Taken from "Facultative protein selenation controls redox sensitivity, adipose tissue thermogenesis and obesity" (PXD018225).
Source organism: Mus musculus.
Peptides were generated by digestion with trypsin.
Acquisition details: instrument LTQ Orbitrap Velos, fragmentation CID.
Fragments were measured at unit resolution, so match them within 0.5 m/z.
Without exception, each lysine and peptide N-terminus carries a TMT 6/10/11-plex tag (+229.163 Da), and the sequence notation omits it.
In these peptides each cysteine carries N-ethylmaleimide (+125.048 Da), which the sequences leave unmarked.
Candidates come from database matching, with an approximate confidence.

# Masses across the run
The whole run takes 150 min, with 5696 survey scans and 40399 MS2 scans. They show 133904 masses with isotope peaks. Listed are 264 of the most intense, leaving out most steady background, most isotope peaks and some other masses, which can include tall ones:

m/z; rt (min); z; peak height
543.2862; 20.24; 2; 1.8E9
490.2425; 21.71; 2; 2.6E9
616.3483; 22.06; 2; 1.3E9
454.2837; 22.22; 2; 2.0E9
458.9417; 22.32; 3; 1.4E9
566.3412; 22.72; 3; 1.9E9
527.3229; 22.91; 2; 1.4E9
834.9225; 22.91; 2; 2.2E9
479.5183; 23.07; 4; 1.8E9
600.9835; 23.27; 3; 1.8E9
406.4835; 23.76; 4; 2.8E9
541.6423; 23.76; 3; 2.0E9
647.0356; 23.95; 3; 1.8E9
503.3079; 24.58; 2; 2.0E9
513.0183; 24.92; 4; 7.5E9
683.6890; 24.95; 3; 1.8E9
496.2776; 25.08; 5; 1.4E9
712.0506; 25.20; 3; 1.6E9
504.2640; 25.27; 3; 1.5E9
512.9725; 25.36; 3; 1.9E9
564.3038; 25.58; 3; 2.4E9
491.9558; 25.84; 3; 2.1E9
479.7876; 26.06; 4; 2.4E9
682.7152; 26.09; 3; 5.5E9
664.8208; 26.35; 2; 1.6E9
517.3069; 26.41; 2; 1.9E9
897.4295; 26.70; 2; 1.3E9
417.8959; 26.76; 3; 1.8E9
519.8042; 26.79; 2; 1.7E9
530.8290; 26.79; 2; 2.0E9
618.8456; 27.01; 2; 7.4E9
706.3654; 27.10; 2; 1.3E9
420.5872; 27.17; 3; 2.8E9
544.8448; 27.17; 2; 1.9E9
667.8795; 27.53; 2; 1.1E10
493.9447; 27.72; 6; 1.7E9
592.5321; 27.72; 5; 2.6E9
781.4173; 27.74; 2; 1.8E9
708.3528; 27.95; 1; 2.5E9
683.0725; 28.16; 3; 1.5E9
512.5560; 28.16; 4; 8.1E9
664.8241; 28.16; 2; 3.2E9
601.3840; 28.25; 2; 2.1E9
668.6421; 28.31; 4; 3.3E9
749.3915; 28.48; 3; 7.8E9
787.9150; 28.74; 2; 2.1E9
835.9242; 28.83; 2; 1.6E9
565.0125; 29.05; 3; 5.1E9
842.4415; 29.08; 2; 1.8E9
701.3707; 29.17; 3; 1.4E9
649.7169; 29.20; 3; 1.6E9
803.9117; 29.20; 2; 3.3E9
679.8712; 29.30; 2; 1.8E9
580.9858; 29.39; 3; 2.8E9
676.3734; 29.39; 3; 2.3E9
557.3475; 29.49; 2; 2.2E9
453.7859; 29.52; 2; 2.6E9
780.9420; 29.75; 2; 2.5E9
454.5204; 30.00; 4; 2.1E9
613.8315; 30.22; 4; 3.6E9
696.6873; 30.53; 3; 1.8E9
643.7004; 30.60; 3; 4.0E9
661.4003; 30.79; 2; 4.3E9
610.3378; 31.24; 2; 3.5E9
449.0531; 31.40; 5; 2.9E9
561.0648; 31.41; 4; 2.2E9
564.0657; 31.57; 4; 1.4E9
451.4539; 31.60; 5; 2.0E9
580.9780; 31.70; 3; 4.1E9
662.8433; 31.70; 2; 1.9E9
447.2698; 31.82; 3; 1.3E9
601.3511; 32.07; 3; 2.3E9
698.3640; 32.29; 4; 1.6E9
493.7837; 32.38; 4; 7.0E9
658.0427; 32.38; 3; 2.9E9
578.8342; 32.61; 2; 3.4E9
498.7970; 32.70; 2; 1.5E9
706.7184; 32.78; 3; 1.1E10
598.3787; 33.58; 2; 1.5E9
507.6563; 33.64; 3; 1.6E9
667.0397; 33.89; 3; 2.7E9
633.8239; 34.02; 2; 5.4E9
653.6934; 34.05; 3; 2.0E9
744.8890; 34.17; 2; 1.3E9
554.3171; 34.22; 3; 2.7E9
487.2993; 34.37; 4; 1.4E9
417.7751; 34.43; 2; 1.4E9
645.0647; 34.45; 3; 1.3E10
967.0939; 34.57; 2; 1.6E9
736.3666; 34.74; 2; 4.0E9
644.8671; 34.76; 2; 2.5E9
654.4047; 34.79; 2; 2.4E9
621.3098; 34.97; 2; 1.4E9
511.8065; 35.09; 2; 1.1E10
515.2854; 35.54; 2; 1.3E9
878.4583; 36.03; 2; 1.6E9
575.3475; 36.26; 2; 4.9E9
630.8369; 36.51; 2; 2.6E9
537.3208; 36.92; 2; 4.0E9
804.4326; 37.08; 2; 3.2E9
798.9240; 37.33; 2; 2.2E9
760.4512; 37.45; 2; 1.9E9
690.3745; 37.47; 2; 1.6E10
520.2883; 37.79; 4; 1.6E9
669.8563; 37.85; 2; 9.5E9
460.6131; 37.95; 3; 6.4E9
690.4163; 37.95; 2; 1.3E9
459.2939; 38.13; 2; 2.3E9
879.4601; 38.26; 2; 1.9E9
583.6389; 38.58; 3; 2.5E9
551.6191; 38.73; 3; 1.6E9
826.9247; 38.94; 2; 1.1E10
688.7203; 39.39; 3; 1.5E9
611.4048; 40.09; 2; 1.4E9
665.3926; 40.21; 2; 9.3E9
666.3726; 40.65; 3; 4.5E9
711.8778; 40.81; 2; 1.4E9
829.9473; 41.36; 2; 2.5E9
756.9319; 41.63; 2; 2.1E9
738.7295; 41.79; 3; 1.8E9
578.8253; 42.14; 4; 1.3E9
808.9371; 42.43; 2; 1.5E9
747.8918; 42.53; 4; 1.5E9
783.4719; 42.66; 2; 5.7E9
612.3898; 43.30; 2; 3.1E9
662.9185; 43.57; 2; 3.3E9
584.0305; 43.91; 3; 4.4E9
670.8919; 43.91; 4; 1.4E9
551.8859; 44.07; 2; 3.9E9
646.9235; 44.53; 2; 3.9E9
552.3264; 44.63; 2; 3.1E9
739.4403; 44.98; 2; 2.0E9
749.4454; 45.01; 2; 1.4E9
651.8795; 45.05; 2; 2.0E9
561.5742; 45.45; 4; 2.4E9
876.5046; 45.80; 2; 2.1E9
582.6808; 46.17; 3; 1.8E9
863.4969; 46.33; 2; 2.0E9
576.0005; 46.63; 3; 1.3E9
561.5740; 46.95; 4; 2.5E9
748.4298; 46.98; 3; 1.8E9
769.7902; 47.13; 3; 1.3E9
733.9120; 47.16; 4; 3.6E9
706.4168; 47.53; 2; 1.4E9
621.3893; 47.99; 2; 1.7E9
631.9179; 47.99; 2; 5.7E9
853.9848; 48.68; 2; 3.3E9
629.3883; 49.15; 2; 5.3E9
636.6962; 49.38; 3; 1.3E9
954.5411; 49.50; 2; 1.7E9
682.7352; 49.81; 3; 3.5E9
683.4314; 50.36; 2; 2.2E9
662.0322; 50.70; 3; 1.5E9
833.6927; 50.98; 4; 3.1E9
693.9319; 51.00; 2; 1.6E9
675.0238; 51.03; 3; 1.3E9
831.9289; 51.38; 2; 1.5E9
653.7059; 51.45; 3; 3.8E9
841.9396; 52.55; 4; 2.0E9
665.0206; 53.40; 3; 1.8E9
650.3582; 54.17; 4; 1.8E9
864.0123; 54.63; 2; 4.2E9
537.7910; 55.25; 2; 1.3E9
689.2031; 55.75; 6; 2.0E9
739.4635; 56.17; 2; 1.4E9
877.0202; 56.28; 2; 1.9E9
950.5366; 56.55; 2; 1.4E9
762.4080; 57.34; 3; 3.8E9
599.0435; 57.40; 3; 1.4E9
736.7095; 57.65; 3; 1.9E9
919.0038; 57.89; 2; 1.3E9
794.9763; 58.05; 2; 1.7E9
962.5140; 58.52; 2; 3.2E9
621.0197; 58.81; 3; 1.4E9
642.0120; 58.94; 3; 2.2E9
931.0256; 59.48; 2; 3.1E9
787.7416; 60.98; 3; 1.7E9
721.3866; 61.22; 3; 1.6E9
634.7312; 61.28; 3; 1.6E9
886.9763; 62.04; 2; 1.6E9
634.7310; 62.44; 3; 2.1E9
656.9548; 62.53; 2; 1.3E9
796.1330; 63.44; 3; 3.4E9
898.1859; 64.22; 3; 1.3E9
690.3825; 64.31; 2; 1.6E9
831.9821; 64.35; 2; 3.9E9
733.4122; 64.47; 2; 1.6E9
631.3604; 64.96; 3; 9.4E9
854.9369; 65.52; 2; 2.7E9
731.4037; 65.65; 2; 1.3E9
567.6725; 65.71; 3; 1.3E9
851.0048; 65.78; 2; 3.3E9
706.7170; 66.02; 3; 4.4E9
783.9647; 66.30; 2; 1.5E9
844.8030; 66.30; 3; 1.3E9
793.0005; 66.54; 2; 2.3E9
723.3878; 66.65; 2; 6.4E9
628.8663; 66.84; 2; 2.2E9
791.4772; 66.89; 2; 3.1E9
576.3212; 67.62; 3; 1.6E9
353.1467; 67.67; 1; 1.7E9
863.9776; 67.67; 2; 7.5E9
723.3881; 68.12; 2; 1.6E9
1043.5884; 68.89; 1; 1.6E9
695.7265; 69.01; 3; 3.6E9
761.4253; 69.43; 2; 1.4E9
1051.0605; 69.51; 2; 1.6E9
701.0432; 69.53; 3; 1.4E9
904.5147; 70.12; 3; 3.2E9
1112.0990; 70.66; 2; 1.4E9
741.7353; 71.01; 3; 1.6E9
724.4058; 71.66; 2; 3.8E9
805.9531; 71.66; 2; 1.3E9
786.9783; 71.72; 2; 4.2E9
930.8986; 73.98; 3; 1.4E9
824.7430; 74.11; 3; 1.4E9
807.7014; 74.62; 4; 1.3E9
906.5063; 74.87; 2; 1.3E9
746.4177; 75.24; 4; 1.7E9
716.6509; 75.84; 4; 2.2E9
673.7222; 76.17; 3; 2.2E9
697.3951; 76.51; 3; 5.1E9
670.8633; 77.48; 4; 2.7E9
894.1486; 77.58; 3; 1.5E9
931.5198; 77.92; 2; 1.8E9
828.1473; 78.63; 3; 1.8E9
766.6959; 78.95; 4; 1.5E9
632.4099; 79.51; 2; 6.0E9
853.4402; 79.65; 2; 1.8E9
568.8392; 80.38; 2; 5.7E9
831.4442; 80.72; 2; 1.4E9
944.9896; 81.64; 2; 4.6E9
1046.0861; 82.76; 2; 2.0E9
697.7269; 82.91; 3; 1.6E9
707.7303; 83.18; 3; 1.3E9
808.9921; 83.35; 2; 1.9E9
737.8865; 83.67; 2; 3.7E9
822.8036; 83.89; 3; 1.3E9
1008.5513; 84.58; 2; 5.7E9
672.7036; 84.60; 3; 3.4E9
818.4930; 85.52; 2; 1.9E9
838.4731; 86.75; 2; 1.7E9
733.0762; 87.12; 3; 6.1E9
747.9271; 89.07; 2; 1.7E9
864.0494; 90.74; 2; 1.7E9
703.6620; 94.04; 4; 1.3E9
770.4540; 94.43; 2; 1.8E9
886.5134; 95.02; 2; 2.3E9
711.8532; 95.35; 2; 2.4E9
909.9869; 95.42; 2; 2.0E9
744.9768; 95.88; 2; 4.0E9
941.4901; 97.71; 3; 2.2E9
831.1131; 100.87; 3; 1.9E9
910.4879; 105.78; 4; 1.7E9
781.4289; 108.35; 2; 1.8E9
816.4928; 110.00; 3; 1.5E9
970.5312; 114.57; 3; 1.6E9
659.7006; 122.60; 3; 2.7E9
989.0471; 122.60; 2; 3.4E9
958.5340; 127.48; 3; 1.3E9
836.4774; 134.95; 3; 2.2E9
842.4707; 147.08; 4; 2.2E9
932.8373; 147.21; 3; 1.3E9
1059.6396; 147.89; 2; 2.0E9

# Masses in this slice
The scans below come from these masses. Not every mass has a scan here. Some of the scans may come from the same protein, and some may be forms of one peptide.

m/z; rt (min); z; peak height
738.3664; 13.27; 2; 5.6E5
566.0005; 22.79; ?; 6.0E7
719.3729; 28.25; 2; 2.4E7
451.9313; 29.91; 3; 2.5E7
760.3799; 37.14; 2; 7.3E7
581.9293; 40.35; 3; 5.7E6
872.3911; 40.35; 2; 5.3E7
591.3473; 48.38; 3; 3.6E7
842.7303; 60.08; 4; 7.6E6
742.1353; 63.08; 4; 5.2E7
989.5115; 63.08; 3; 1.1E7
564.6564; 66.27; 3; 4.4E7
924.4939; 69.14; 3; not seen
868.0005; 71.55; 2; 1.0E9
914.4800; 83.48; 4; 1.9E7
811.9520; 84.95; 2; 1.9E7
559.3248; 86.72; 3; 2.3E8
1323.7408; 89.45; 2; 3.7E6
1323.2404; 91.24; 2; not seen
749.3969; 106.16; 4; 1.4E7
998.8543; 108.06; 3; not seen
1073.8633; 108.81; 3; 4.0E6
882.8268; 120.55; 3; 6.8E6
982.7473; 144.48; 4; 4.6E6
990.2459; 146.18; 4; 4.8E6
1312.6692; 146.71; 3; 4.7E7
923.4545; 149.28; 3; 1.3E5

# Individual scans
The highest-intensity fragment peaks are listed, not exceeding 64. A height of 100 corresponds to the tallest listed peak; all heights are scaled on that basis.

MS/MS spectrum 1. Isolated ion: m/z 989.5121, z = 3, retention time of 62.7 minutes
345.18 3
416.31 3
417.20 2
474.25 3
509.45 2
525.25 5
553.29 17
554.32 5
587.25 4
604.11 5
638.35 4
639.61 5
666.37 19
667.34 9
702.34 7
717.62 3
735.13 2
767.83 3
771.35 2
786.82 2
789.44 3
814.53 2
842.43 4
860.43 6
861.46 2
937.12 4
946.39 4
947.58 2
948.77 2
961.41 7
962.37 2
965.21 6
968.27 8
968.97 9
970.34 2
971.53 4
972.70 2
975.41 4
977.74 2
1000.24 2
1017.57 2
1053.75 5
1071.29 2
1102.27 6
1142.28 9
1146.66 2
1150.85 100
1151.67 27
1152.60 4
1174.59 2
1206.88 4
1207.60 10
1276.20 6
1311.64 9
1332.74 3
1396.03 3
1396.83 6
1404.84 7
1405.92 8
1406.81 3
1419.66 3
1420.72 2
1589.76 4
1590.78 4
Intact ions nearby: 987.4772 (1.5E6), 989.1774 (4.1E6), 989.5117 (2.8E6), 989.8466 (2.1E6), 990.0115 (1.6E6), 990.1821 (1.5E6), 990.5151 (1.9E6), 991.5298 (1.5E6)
Call: DAHLPPGSMAAVGLSWEECKQR picked at isotope +1
Confidence: almost certain
Other possibilities: none
Peak assignments:
- 345.18: b1
- 416.31: b2
- 509.45: y5++
- 525.25: a3
- 553.29: b3
- 554.32: b3 isotope
- 639.61: b11++
- 666.37: b4
- 667.34: b4 isotope
- 717.62: b13++
- 842.43: b6-H2O
- 860.43: b6
- 861.46: b6 isotope
- 1017.57: y5
- 1053.75: y16++
- 1102.27: y17++
- 1146.66: y6
- 1150.85: y18++
- 1207.60: y19++
- 1311.64: y21++
- 1332.74: y7
- 1419.66: y8
- 1420.72: y8 isotope
- 1589.76: y10
- 1590.78: y10 isotope

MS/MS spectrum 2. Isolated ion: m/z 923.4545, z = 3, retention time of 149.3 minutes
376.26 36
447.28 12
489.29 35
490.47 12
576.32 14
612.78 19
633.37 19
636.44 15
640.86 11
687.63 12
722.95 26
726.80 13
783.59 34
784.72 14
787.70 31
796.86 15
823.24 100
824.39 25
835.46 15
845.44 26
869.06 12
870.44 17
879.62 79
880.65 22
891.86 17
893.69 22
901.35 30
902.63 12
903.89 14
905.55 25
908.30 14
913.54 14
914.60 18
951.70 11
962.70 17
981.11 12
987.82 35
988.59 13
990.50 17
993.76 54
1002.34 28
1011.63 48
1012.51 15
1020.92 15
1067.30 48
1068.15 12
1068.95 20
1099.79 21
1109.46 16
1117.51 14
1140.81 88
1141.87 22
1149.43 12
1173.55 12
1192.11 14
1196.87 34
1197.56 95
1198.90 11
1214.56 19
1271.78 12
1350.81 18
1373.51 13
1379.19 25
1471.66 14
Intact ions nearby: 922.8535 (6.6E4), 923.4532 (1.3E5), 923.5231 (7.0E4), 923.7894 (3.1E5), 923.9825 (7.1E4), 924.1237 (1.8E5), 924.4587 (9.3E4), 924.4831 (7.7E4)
Call: MTPGCEAEAEAEALCFFIK
Confidence: highly likely
Other possibilities: none
Peak assignments:
- 376.26: y1
- 489.29: y2
- 490.47: y2 isotope
- 636.44: y3
- 687.63: b10++
- 722.95: b11++
- 783.59: y4
- 784.72: y4 isotope
- 787.70: b12++
- 823.24: b13++
- 870.44: b14-H2O++
- 879.62: b14++
- 993.76: b15++
- 1011.63: y5
- 1012.51: y5 isotope
- 1067.30: b16++
- 1140.81: b17++
- 1173.55: b8
- 1196.87: b18++
- 1373.51: b10

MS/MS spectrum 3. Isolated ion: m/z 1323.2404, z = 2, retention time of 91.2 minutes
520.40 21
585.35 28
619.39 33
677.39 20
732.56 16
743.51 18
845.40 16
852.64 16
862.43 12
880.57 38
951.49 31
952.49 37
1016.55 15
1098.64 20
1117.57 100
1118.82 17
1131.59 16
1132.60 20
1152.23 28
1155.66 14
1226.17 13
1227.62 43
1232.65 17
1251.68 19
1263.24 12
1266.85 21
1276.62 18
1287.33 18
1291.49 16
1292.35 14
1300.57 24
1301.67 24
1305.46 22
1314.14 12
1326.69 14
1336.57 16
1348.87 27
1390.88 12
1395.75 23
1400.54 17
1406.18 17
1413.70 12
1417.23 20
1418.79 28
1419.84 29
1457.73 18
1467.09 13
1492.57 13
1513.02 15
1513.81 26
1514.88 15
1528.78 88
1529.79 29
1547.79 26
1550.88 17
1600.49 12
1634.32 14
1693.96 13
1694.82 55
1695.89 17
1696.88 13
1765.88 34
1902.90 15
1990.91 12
Call: LLEASHAFEVSDTGNLIVSGK
Confidence: almost certain
Other possibilities: none
Peak assignments:
- 520.40: y3
- 585.35: b3
- 619.39: y4
- 732.56: y5
- 743.51: b5
- 845.40: y6
- 862.43: b6-H2O
- 880.57: b6
- 951.49: b7
- 952.49: y16++
- 1016.55: y8
- 1098.64: b8
- 1117.57: y9
- 1152.23: y20++
- 1227.62: b9
- 1232.65: y10
- 1301.67: y11-H2O
- 1314.14: prec-H2O++
- 1326.69: b10
- 1395.75: b11-H2O
- 1413.70: b11
- 1418.79: y12
- 1419.84: y12 isotope
- 1528.78: b12
- 1547.79: y13
- 1694.82: y14
- 1695.89: y14 isotope
- 1765.88: y15
- 1902.90: y16

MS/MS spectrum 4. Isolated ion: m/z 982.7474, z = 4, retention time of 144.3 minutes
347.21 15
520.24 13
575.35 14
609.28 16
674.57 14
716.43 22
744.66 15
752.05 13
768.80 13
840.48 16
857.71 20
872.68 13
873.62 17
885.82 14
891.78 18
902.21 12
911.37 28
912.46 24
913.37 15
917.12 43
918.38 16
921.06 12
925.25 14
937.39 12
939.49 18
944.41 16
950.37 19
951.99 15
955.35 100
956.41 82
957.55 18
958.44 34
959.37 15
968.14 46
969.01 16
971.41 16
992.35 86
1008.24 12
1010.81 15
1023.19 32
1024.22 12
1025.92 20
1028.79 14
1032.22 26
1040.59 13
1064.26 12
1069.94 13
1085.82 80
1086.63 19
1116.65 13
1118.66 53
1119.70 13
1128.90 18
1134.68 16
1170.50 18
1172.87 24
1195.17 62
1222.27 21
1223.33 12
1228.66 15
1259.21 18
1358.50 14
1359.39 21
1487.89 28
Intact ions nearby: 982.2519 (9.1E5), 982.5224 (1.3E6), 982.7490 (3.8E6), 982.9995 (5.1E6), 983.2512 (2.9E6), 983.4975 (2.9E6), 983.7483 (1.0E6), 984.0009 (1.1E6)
Call: AEAVATSVLTQMADQSTEPALSQIVMAPPSQAQPSGS
Confidence: about even
Other possibilities: none
Peak assignments:
- 347.21: y4
- 917.12: b16++
- 937.39: y10-H2O
- 955.35: y10
- 958.44: b8
- 959.37: b8 isotope
- 1023.19: b18-H2O++
- 1032.22: b18++

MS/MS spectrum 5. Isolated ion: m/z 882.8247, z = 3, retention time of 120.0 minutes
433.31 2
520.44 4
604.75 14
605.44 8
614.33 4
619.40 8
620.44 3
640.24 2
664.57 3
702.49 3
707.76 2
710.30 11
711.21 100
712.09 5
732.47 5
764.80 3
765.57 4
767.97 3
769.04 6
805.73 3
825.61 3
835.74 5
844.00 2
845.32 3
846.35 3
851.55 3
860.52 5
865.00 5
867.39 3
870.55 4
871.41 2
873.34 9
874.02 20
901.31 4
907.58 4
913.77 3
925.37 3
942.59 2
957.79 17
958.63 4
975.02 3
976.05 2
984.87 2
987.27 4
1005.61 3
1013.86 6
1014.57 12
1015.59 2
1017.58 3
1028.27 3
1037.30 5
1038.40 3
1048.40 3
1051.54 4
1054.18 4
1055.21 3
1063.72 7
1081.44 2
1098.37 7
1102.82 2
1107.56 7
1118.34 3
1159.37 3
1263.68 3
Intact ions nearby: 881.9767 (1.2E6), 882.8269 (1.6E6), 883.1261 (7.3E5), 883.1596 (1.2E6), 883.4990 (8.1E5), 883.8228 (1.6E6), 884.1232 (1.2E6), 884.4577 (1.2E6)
Relative to scan 3, the neutral mass is about 0.99 Da heavier. The peaks in common include that scan's y3, y4 and y5.
Call: LLEASHAFEVSDTGN(+0.98)LIVSGK
Confidence: highly likely
Other possibilities: none
Peak assignments:
- 433.31: y2
- 520.44: y3
- 619.40: y4
- 620.44: y4 isotope
- 710.30: y12++
- 732.47: y5
- 942.59: y7-H2O
- 957.79: b16++
- 1014.57: b17++
- 1017.58: y8

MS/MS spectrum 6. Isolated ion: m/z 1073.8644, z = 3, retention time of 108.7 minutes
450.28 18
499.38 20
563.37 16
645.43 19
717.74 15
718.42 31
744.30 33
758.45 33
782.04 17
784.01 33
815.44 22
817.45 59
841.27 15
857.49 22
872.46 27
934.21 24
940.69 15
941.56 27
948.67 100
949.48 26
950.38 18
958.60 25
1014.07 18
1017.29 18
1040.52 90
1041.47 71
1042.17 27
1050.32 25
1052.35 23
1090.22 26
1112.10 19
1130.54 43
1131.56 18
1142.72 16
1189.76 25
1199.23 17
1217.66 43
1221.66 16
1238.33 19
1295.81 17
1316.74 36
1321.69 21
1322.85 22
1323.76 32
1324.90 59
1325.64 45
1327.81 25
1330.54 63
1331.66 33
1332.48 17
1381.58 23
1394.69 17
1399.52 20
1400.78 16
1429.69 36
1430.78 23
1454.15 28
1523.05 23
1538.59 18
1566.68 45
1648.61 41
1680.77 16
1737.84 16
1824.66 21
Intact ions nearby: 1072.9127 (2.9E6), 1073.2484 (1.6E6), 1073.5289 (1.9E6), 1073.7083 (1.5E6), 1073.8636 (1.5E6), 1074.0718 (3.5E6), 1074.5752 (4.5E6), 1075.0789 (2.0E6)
Call: AQEADAGPAPWASGPNAACELVLTTMHR picked at isotope +1
Confidence: almost certain
Other possibilities: none
Peak assignments:
- 645.43: y5
- 744.30: b5
- 758.45: y6
- 815.44: b6
- 841.27: y14++
- 857.49: y7
- 872.46: b7
- 941.56: a8
- 948.67: y17++
- 1040.52: b9
- 1041.47: b9 isotope
- 1090.22: y19++
- 1238.33: y23++
- 1295.81: y24++
- 1323.76: b11
- 1327.81: y10
- 1394.69: b12
- 1454.15: b26++
- 1523.05: b27++
- 1680.77: y14
- 1737.84: y15

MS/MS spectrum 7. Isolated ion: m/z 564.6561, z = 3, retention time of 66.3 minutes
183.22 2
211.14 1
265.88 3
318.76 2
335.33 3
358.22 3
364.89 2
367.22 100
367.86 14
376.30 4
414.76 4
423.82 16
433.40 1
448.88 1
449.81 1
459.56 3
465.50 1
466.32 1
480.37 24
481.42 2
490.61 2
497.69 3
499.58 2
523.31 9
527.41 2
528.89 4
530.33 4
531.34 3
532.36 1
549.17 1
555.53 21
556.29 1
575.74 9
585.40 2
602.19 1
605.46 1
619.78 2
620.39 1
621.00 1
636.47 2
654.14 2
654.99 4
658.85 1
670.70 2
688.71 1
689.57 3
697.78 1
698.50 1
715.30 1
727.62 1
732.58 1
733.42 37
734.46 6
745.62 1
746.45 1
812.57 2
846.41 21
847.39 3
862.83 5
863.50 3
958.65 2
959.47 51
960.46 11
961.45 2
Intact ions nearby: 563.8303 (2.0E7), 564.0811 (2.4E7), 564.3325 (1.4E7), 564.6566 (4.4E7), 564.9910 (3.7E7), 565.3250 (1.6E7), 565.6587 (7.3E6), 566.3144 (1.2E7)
Call: SSCTIIPLM(+15.99)K
Confidence: almost certain
Other possibilities: none
Peak assignments:
- 358.22: y1-H2O
- 367.22: y4++ or b4++
- 376.30: y1
- 423.82: b5++ or y5++
- 480.37: b6++ or y6++
- 523.31: y2
- 528.89: b7++
- 585.40: b8++
- 733.42: y4
- 734.46: y4 isotope
- 846.41: b5
- 847.39: b5 isotope
- 959.47: b6
- 960.46: b6 isotope

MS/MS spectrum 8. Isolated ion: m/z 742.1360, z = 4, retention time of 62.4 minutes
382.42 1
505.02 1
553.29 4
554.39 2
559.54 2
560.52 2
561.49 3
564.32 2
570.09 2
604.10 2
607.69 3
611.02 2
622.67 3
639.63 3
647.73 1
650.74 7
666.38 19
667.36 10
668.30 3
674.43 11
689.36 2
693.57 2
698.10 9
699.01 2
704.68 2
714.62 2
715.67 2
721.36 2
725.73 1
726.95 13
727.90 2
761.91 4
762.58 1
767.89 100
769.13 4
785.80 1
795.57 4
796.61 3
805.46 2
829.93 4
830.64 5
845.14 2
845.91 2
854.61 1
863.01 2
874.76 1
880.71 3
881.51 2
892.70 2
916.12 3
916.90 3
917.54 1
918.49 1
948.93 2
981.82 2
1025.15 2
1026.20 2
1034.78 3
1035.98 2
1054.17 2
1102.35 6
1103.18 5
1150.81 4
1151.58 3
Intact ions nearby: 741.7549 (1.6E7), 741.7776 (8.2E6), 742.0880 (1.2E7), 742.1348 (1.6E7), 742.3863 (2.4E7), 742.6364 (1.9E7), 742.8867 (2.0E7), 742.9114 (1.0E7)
Call: DAHLPPGSMAAVGLSWEECKQR
Confidence: highly likely
Other possibilities: none
Peak assignments:
- 553.29: b3
- 554.39: b3 isotope
- 639.63: b11++
- 666.38: b4
- 667.36: b4 isotope
- 795.57: y10++
- 880.71: y12++
- 916.12: y13++
- 1150.81: y18++

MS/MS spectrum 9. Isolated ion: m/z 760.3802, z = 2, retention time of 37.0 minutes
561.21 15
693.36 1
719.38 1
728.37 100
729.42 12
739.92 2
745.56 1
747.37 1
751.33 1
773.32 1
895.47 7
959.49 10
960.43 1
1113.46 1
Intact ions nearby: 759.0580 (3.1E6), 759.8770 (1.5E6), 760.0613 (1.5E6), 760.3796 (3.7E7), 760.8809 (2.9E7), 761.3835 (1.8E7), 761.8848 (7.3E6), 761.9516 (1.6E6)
Call: LGM(+15.99)LSPDGTCR
Confidence: about even
Other possibilities: none
Peak assignments:
- 561.21: y4
- 747.37: b5
- 959.49: b7
- 960.43: b7 isotope

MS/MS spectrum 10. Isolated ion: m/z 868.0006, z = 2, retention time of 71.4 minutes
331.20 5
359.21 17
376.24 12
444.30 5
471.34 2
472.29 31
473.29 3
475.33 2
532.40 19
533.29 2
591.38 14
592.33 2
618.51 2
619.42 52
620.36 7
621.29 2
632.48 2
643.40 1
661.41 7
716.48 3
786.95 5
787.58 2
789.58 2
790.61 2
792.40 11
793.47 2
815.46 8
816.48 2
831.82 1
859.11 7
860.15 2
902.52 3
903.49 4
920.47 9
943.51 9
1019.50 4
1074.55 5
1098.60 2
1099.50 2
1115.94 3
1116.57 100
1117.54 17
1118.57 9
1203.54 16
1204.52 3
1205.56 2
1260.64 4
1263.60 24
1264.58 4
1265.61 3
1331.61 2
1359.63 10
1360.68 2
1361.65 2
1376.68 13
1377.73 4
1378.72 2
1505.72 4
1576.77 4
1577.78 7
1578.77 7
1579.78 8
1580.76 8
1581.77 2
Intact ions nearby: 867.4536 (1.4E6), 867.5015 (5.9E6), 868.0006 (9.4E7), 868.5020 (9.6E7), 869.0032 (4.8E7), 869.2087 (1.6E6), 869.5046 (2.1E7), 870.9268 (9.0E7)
Call: ELFPVQMEGVK
Confidence: almost certain
Other possibilities: none
Peak assignments:
- 331.20: a1
- 359.21: b1
- 376.24: y1
- 444.30: a2
- 472.29: b2
- 473.29: b2 isotope
- 475.33: y2
- 532.40: y3
- 533.29: y3 isotope
- 591.38: a3
- 619.42: b3
- 620.36: b3 isotope
- 661.41: y4
- 716.48: b4
- 792.40: y5
- 793.47: y5 isotope
- 815.46: b5
- 816.48: b5 isotope
- 859.11: prec-H2O++
- 902.52: y6-H2O
- 903.49: y6-NH3
- 920.47: y6
- 943.51: b6
- 1019.50: y7
- 1074.55: b7
- 1098.60: y8-H2O
- 1116.57: y8
- 1117.54: y8 isotope
- 1203.54: b8
- 1204.52: b8 isotope
- 1260.64: b9
- 1263.60: y9
- 1264.58: y9 isotope
- 1359.63: b10
- 1360.68: b10 isotope
- 1376.68: y10
- 1377.73: y10 isotope

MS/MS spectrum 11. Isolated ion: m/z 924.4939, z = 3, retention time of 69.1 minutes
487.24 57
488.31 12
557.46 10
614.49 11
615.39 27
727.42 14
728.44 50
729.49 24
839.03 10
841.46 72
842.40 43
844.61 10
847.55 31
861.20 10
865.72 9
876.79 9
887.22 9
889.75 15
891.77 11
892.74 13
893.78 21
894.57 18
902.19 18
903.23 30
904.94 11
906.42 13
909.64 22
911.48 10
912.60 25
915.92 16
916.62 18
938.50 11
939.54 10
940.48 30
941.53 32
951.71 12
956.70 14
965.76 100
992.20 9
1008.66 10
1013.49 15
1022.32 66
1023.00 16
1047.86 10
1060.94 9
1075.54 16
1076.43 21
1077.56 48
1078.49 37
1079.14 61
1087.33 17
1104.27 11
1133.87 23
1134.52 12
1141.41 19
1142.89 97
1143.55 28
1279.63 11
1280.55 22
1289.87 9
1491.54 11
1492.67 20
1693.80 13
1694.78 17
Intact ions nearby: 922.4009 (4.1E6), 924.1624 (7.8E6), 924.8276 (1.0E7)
Call: GGNVGIN(+0.98)SFGFGGSNVHVILQPNTR
Confidence: more likely than not
Other possibilities: GGNVGINSFGFGGSNVHVILQPNTR picked at isotope +1 (less likely)
Peak assignments for the first candidate:
- 487.24: y4
- 488.31: y4 isotope
- 615.39: y5 or y17+++
- 727.42: b6
- 728.44: y6
- 729.49: y6 isotope
- 839.03: b16-H2O++
- 841.46: y7
- 911.48: b8-H2O
- 916.62: b17++
- 940.48: y8
- 965.76: y18++ or b18++
- 1013.49: b19-H2O++
- 1023.00: y19++ or b19++
- 1076.43: b9
- 1077.56: y9
- 1078.49: y9 isotope
- 1079.14: b20++
- 1142.89: b21++
- 1280.55: b11
- 1694.78: b16

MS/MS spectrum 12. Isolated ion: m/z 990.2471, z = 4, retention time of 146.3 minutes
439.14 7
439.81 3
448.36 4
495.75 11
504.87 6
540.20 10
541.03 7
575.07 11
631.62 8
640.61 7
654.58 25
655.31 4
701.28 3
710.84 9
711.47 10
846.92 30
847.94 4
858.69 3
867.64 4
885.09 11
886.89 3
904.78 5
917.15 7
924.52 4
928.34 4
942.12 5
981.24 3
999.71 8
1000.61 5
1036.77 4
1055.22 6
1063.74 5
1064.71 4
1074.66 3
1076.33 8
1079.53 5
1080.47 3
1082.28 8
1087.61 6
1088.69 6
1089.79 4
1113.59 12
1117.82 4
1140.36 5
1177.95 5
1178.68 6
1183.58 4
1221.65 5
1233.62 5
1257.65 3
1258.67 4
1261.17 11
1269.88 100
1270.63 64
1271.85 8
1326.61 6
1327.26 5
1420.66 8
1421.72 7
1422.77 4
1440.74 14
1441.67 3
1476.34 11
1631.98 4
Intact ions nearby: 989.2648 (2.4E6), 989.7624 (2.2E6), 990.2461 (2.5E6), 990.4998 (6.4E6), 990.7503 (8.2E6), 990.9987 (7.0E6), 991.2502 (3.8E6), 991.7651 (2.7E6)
Call: none found

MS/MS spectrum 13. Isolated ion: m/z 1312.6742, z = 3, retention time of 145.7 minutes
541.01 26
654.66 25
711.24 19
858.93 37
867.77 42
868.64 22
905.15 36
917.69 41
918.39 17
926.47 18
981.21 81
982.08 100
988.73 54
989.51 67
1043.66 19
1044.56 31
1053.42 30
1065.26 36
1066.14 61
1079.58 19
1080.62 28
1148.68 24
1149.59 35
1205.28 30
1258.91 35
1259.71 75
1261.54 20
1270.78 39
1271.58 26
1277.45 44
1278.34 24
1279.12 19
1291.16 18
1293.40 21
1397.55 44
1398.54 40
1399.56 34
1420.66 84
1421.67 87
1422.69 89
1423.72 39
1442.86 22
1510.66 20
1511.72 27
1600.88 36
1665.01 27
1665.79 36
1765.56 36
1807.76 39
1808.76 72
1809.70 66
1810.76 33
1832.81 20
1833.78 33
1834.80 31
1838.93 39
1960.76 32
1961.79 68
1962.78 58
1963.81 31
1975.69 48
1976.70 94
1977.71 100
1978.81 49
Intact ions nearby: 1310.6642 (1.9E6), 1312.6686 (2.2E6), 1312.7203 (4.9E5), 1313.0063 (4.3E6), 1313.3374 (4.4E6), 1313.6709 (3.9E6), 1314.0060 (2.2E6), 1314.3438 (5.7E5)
Call: GHALGETLACLPSEVQPAPSLLSQEEWESLFSR
Confidence: highly likely
Other possibilities: none
Peak assignments:
- 654.66: b10++
- 711.24: b11++
- 981.21: b16++
- 988.73: y17++
- 1043.66: y18-H2O++
- 1053.42: y8
- 1065.26: b18++
- 1079.58: b9
- 1258.91: y22++
- 1261.54: b22-NH3++ or b22-H2O++
- 1293.40: y10-NH3
- 1397.55: y11
- 1398.54: y11 isotope
- 1420.66: b11
- 1421.67: b11 isotope
- 1510.66: y12
- 1665.01: y29++
- 1807.76: y15
- 1832.81: b15
- 1960.76: b16

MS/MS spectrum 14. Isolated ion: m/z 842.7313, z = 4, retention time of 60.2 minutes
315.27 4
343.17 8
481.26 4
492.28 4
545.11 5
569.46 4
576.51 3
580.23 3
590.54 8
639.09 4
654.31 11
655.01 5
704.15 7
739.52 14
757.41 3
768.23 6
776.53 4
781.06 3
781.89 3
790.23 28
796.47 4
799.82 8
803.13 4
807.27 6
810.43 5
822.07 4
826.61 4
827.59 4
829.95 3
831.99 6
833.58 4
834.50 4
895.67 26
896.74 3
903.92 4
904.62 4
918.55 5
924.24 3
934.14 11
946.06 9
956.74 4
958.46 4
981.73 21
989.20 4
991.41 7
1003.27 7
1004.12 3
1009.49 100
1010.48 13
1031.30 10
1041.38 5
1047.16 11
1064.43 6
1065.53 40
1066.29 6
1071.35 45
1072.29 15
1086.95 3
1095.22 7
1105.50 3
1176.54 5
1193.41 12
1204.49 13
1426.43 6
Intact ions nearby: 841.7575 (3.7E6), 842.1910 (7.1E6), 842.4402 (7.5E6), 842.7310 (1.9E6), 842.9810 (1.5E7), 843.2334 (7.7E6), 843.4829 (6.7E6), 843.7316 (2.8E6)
Call: LPEGKPVQVATPMVASSEAVAAEKDR
Confidence: almost certain
Other possibilities: none
Peak assignments:
- 315.27: a1
- 343.17: b1
- 492.28: b5++
- 569.46: b3
- 590.54: b7++
- 654.31: b8++
- 739.52: b10++
- 776.53: y4
- 790.23: b11++
- 918.55: y6
- 934.14: y23+++
- 946.06: y16++
- 981.73: y17++
- 989.20: b15++
- 1009.49: y25+++
- 1031.30: y18++
- 1065.53: b25+++
- 1095.22: y19++
- 1193.41: y21++

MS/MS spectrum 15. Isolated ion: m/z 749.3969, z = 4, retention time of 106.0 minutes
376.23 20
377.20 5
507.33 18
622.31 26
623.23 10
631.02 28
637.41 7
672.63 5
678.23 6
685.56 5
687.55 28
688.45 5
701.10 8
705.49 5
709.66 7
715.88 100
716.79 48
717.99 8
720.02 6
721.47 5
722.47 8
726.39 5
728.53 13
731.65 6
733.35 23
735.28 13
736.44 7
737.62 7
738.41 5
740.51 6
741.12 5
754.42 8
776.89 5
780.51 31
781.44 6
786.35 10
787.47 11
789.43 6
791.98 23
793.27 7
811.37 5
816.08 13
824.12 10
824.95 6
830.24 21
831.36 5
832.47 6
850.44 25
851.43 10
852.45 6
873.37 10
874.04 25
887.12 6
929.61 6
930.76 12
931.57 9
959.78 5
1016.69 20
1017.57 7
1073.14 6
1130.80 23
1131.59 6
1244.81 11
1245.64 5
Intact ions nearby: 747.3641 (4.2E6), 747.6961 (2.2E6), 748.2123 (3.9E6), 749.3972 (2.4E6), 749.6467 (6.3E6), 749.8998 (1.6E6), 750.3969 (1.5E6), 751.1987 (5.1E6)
Call: MKDWAAVLGEADDGNLDLDMK
Confidence: almost certain
Other possibilities: none
Peak assignments:
- 376.23: y1
- 377.20: y1 isotope
- 507.33: y2
- 622.31: y3
- 623.23: y3 isotope
- 631.02: b7++
- 687.55: b8++
- 715.88: b9++
- 735.28: y4
- 736.44: y4 isotope
- 780.51: b10++
- 811.37: y13++
- 816.08: b11++
- 832.47: y5-H2O
- 850.44: y5
- 851.43: y5 isotope
- 873.37: b12++
- 930.76: b13++
- 1016.69: b15++
- 1130.80: b17++
- 1244.81: b19++

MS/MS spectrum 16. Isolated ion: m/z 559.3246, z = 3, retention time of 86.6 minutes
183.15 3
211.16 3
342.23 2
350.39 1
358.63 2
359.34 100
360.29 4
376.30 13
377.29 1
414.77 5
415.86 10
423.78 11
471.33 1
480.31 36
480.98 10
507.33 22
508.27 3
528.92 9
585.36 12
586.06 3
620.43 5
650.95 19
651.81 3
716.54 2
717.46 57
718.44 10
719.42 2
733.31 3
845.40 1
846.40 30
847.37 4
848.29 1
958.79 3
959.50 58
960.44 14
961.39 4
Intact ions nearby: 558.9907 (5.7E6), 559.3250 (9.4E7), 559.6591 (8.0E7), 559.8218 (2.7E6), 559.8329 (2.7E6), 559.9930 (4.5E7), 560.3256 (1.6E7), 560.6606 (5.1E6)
Relative to scan 7, this peptide measures about 15.99 Da lighter. The peaks in common include that scan's b5, b6, b7++, b8++ and y1. Moved by the same mass: that scan's y2 to 507.33, y4 to 717.46.
Call: SSCTIIPLMK
Confidence: almost certain
Other possibilities: none
Peak assignments:
- 359.34: y4++
- 376.30: y1
- 377.29: y1 isotope
- 414.77: b5-H2O++
- 415.86: y5++
- 423.78: b5++
- 480.31: b6++
- 507.33: y2
- 508.27: y2 isotope
- 528.92: b7++
- 585.36: b8++
- 620.43: y3
- 650.95: b9++
- 717.46: y4
- 718.44: y4 isotope
- 733.31: b4
- 846.40: b5
- 847.37: b5 isotope
- 959.50: b6
- 960.44: b6 isotope

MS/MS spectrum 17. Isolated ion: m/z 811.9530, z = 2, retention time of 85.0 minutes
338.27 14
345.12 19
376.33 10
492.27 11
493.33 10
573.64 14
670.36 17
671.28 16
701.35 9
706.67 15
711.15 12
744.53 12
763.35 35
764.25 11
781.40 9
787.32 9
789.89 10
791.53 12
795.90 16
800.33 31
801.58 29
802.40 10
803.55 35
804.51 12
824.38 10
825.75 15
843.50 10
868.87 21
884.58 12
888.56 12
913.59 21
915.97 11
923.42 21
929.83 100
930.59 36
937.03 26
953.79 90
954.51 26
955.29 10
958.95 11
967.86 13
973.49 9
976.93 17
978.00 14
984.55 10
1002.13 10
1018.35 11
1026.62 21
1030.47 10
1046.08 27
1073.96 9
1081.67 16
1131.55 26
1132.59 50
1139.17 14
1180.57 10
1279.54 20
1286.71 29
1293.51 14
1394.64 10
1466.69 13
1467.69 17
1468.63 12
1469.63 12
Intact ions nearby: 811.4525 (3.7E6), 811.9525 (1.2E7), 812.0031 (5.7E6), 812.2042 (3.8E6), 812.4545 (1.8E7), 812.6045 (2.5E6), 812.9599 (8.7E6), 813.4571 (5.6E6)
Call: DFPGPPLPPFPGR
Confidence: highly likely
Other possibilities: none
Peak assignments:
- 345.12: b1
- 492.27: b2
- 670.36: y6
- 953.79: b7
- 1131.55: y11

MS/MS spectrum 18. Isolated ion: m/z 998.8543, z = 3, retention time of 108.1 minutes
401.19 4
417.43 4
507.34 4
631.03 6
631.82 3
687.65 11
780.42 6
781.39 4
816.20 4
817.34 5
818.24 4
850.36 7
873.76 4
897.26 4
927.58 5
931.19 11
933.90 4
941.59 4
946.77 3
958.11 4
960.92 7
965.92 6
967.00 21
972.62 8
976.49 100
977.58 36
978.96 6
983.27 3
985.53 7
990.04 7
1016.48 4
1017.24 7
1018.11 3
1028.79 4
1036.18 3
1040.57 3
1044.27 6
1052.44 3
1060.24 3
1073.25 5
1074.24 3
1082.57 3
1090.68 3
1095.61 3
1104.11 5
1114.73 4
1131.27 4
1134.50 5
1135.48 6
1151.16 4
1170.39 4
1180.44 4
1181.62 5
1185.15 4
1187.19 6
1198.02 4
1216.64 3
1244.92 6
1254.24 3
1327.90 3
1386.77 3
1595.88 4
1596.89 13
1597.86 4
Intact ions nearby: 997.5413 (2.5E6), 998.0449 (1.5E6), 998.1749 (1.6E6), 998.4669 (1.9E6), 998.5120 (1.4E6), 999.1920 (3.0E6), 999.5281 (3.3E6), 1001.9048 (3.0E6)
Same neutral mass as scan 15, in a different charge state, but 2 min later. The peaks in common include scan 15's b8++, b10++, b11++, b13++, b15++, y2 and y5.
Call: MKDWAAVLGEADDGNLDLDMK
Confidence: highly likely
Other possibilities: none
Peak assignments:
- 507.34: y2
- 687.65: b8++
- 780.42: b10++
- 816.20: b11++
- 850.36: y5
- 931.19: b13++
- 1016.48: b15++
- 1090.68: b5
- 1134.50: y8
- 1187.19: b18++

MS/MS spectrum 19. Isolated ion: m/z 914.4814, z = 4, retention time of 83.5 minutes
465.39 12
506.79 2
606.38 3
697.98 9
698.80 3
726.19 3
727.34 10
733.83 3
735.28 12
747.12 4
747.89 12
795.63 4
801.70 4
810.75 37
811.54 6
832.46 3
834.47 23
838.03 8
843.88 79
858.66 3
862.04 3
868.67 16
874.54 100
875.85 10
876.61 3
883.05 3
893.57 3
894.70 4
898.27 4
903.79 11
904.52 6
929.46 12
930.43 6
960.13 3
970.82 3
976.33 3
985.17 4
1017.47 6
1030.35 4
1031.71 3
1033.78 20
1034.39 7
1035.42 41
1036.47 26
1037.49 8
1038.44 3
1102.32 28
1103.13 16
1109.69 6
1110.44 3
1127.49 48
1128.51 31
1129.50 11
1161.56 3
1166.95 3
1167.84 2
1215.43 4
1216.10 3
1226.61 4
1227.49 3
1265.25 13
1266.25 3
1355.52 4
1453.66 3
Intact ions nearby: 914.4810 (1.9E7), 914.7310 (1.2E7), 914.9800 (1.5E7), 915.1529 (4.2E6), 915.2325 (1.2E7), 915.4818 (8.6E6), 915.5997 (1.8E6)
Call: VYLWEDPNSKLFDHPEVPTPPESASVSR
Confidence: almost certain
Other possibilities: none
Peak assignments:
- 465.39: y9++
- 606.38: y6
- 727.34: y14++
- 735.28: y7
- 810.75: b16+++
- 832.46: y8
- 843.88: b17+++ or y16-H2O++
- 874.54: y22+++
- 875.85: b18+++
- 929.46: y9
- 930.43: y9 isotope
- 1030.35: y10
- 1033.78: b13++
- 1035.42: b6
- 1036.47: b6 isotope
- 1102.32: b14++
- 1127.49: y11
- 1128.51: y11 isotope
- 1161.56: y19++
- 1226.61: y12
- 1227.49: y12 isotope
- 1355.52: y13

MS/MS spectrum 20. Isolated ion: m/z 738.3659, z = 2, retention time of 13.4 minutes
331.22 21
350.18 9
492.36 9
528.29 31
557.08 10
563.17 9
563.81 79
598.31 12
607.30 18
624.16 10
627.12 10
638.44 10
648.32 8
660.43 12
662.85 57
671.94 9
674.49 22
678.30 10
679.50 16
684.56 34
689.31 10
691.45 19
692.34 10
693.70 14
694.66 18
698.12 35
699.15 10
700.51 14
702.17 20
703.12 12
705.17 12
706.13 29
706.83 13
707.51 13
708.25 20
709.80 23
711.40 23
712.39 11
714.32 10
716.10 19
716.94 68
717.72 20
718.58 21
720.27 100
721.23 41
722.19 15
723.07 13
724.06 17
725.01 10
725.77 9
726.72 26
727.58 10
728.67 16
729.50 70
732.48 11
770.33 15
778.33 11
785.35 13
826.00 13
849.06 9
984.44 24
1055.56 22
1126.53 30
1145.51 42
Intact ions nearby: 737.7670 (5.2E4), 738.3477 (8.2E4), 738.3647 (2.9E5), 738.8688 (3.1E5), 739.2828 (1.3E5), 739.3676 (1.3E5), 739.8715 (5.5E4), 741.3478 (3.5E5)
Call: TPGAAASGAAAASED
Confidence: almost certain
Other possibilities: none
Peak assignments:
- 331.22: b1
- 350.18: y3
- 492.36: y5
- 528.29: a4
- 563.17: y6
- 691.45: y8
- 692.34: y8 isotope
- 698.12: b6
- 699.15: b6 isotope
- 729.50: prec-H2O++
- 778.33: y9
- 785.35: b7
- 984.44: b10
- 1055.56: b11
- 1126.53: b12
- 1145.51: y14

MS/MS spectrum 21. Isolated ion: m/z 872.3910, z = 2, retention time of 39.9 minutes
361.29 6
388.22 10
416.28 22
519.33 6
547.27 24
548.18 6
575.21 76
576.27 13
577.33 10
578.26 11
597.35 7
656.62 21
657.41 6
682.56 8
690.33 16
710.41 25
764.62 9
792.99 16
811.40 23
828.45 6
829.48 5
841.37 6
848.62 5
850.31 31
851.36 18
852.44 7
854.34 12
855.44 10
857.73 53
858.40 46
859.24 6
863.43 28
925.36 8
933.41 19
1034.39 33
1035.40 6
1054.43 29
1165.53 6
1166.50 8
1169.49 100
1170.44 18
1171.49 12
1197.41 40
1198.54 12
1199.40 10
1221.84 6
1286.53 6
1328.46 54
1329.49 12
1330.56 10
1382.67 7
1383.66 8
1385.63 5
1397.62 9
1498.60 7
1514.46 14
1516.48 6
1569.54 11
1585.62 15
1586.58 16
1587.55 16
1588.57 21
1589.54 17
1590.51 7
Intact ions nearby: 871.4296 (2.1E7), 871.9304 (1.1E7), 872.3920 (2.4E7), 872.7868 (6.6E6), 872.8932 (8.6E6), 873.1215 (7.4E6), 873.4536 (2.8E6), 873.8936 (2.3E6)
Call: WMYTGGEDCTAR
Confidence: almost certain
Other possibilities: none
Peak assignments:
- 388.22: a1
- 416.28: b1
- 519.33: a2
- 547.27: b2
- 548.18: b2 isotope
- 575.21: y4
- 576.27: y4 isotope
- 690.33: y5
- 710.41: b3
- 811.40: b4
- 850.31: b5-H2O
- 851.36: b5-H2O isotope
- 863.43: prec-H2O++
- 925.36: b6
- 933.41: y8
- 1034.39: y9
- 1035.40: y9 isotope
- 1054.43: b7
- 1169.49: b8
- 1170.44: b8 isotope
- 1197.41: y10
- 1198.54: y10 isotope
- 1328.46: y11
- 1329.49: y11 isotope
- 1397.62: b9
- 1498.60: b10
- 1569.54: b11

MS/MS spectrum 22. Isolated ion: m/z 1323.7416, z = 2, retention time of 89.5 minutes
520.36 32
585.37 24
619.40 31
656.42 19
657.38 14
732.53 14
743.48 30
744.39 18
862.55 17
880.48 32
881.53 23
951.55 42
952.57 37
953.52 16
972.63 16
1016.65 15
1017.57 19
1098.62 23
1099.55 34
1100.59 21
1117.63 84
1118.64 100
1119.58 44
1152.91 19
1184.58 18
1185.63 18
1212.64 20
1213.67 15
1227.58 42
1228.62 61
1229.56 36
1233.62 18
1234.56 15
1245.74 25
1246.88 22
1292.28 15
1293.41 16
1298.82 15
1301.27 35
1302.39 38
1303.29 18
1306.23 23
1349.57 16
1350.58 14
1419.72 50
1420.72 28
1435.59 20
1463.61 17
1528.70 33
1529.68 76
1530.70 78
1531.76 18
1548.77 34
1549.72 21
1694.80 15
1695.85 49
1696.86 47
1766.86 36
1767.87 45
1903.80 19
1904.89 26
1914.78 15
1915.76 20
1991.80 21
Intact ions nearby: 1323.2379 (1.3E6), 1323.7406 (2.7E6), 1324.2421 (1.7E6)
The same neutral mass as scan 5, at another charge, but 30 min earlier. Recurring here: scan 5's y3, y4, y5 and y8.
Call: LLEASHAFEVSDTGN(+0.98)LIVSGK
Confidence: highly likely
Other possibilities: none
Peak assignments:
- 520.36: y3
- 585.37: b3
- 619.40: y4
- 656.42: b4
- 732.53: y5
- 743.48: b5
- 744.39: b5 isotope
- 862.55: b6-H2O
- 880.48: b6
- 951.55: b7
- 1017.57: y8
- 1098.62: b8
- 1118.64: y9
- 1119.58: y9 isotope
- 1152.91: y20++
- 1227.58: b9
- 1233.62: y10
- 1234.56: y10 isotope
- 1419.72: y12
- 1420.72: y12 isotope
- 1528.70: b12
- 1548.77: y13
- 1549.72: y13 isotope
- 1695.85: y14
- 1696.86: y14 isotope
- 1766.86: y15
- 1767.87: y15 isotope

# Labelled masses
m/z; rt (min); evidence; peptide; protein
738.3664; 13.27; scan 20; TPGAAASGAAAASED; Tomm40
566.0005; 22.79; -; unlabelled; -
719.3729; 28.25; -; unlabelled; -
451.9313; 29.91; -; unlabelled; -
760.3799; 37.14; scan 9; LGM(+15.99)LSPDGTCR (uncertain); Fasn, if the peptide is right
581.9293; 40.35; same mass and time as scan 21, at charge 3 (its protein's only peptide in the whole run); WMYTGGEDCTAR; Mlst8 (rests on one peptide)
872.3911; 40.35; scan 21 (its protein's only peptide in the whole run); WMYTGGEDCTAR; Mlst8 (rests on one peptide)
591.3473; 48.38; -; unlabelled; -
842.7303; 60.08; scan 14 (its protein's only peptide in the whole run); LPEGKPVQVATPMVASSEAVAAEKDR; Rab11fip5 (rests on one peptide)
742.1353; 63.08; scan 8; DAHLPPGSMAAVGLSWEECKQR; Fasn
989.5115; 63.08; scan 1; DAHLPPGSMAAVGLSWEECKQR picked at isotope +1; Fasn
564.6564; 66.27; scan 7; SSCTIIPLM(+15.99)K; Fasn
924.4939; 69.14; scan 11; GGNVGIN(+0.98)SFGFGGSNVHVILQPNTR (modification uncertain); Fasn
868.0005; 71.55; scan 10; ELFPVQMEGVK; Tomm40
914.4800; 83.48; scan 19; VYLWEDPNSKLFDHPEVPTPPESASVSR; Fasn
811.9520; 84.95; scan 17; DFPGPPLPPFPGR; Mia2
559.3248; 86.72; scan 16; SSCTIIPLMK; Fasn
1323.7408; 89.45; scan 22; LLEASHAFEVSDTGN(+0.98)LIVSGK; Fasn
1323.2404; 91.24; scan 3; LLEASHAFEVSDTGNLIVSGK; Fasn
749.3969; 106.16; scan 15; MKDWAAVLGEADDGNLDLDMK; Mia2
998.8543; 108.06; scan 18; MKDWAAVLGEADDGNLDLDMK; Mia2
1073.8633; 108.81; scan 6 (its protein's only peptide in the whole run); AQEADAGPAPWASGPNAACELVLTTMHR picked at isotope +1; Rab11fip5 (rests on one peptide)
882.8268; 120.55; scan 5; LLEASHAFEVSDTGN(+0.98)LIVSGK; Fasn
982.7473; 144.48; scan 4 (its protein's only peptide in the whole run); AEAVATSVLTQMADQSTEPALSQIVMAPPSQAQPSGS (uncertain); Atf2, if the peptide is right (rests on one peptide)
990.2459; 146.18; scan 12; unlabelled; -
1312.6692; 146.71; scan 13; GHALGETLACLPSEVQPAPSLLSQEEWESLFSR; Fasn
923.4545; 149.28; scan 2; MTPGCEAEAEAEALCFFIK; Fasn

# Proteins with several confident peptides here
- Scans 1, 2, 3, 5, 7, 8, 11, 13, 16, 19 and 22: 7 peptides of Fatty acid synthase (Fasn, P19096). These scans cover residues 385-409, 612-633, 777-786, 937-985, 1345-1377 and 2348-2366 of its 2504 residues. Scan 9 may belong here too.
- Scans 6 and 14: 2 peptides of Rab11 family-interacting protein 5 (Rab11fip5, Q8R361). These scans cover residues 88-115 and 424-449 of its 645 residues.
- Scans 10 and 20: 2 peptides of Mitochondrial import receptor subunit TOM40 homolog (Tomm40, Q9QYA2). These scans cover residues 57-71 and 92-102 of its 361 residues.
- Scans 15, 17 and 18: 2 peptides of Melanoma inhibitory activity protein 2 (Mia2, Q91ZV0). These scans cover residues 871-891 and 1332-1344 of its 1396 residues.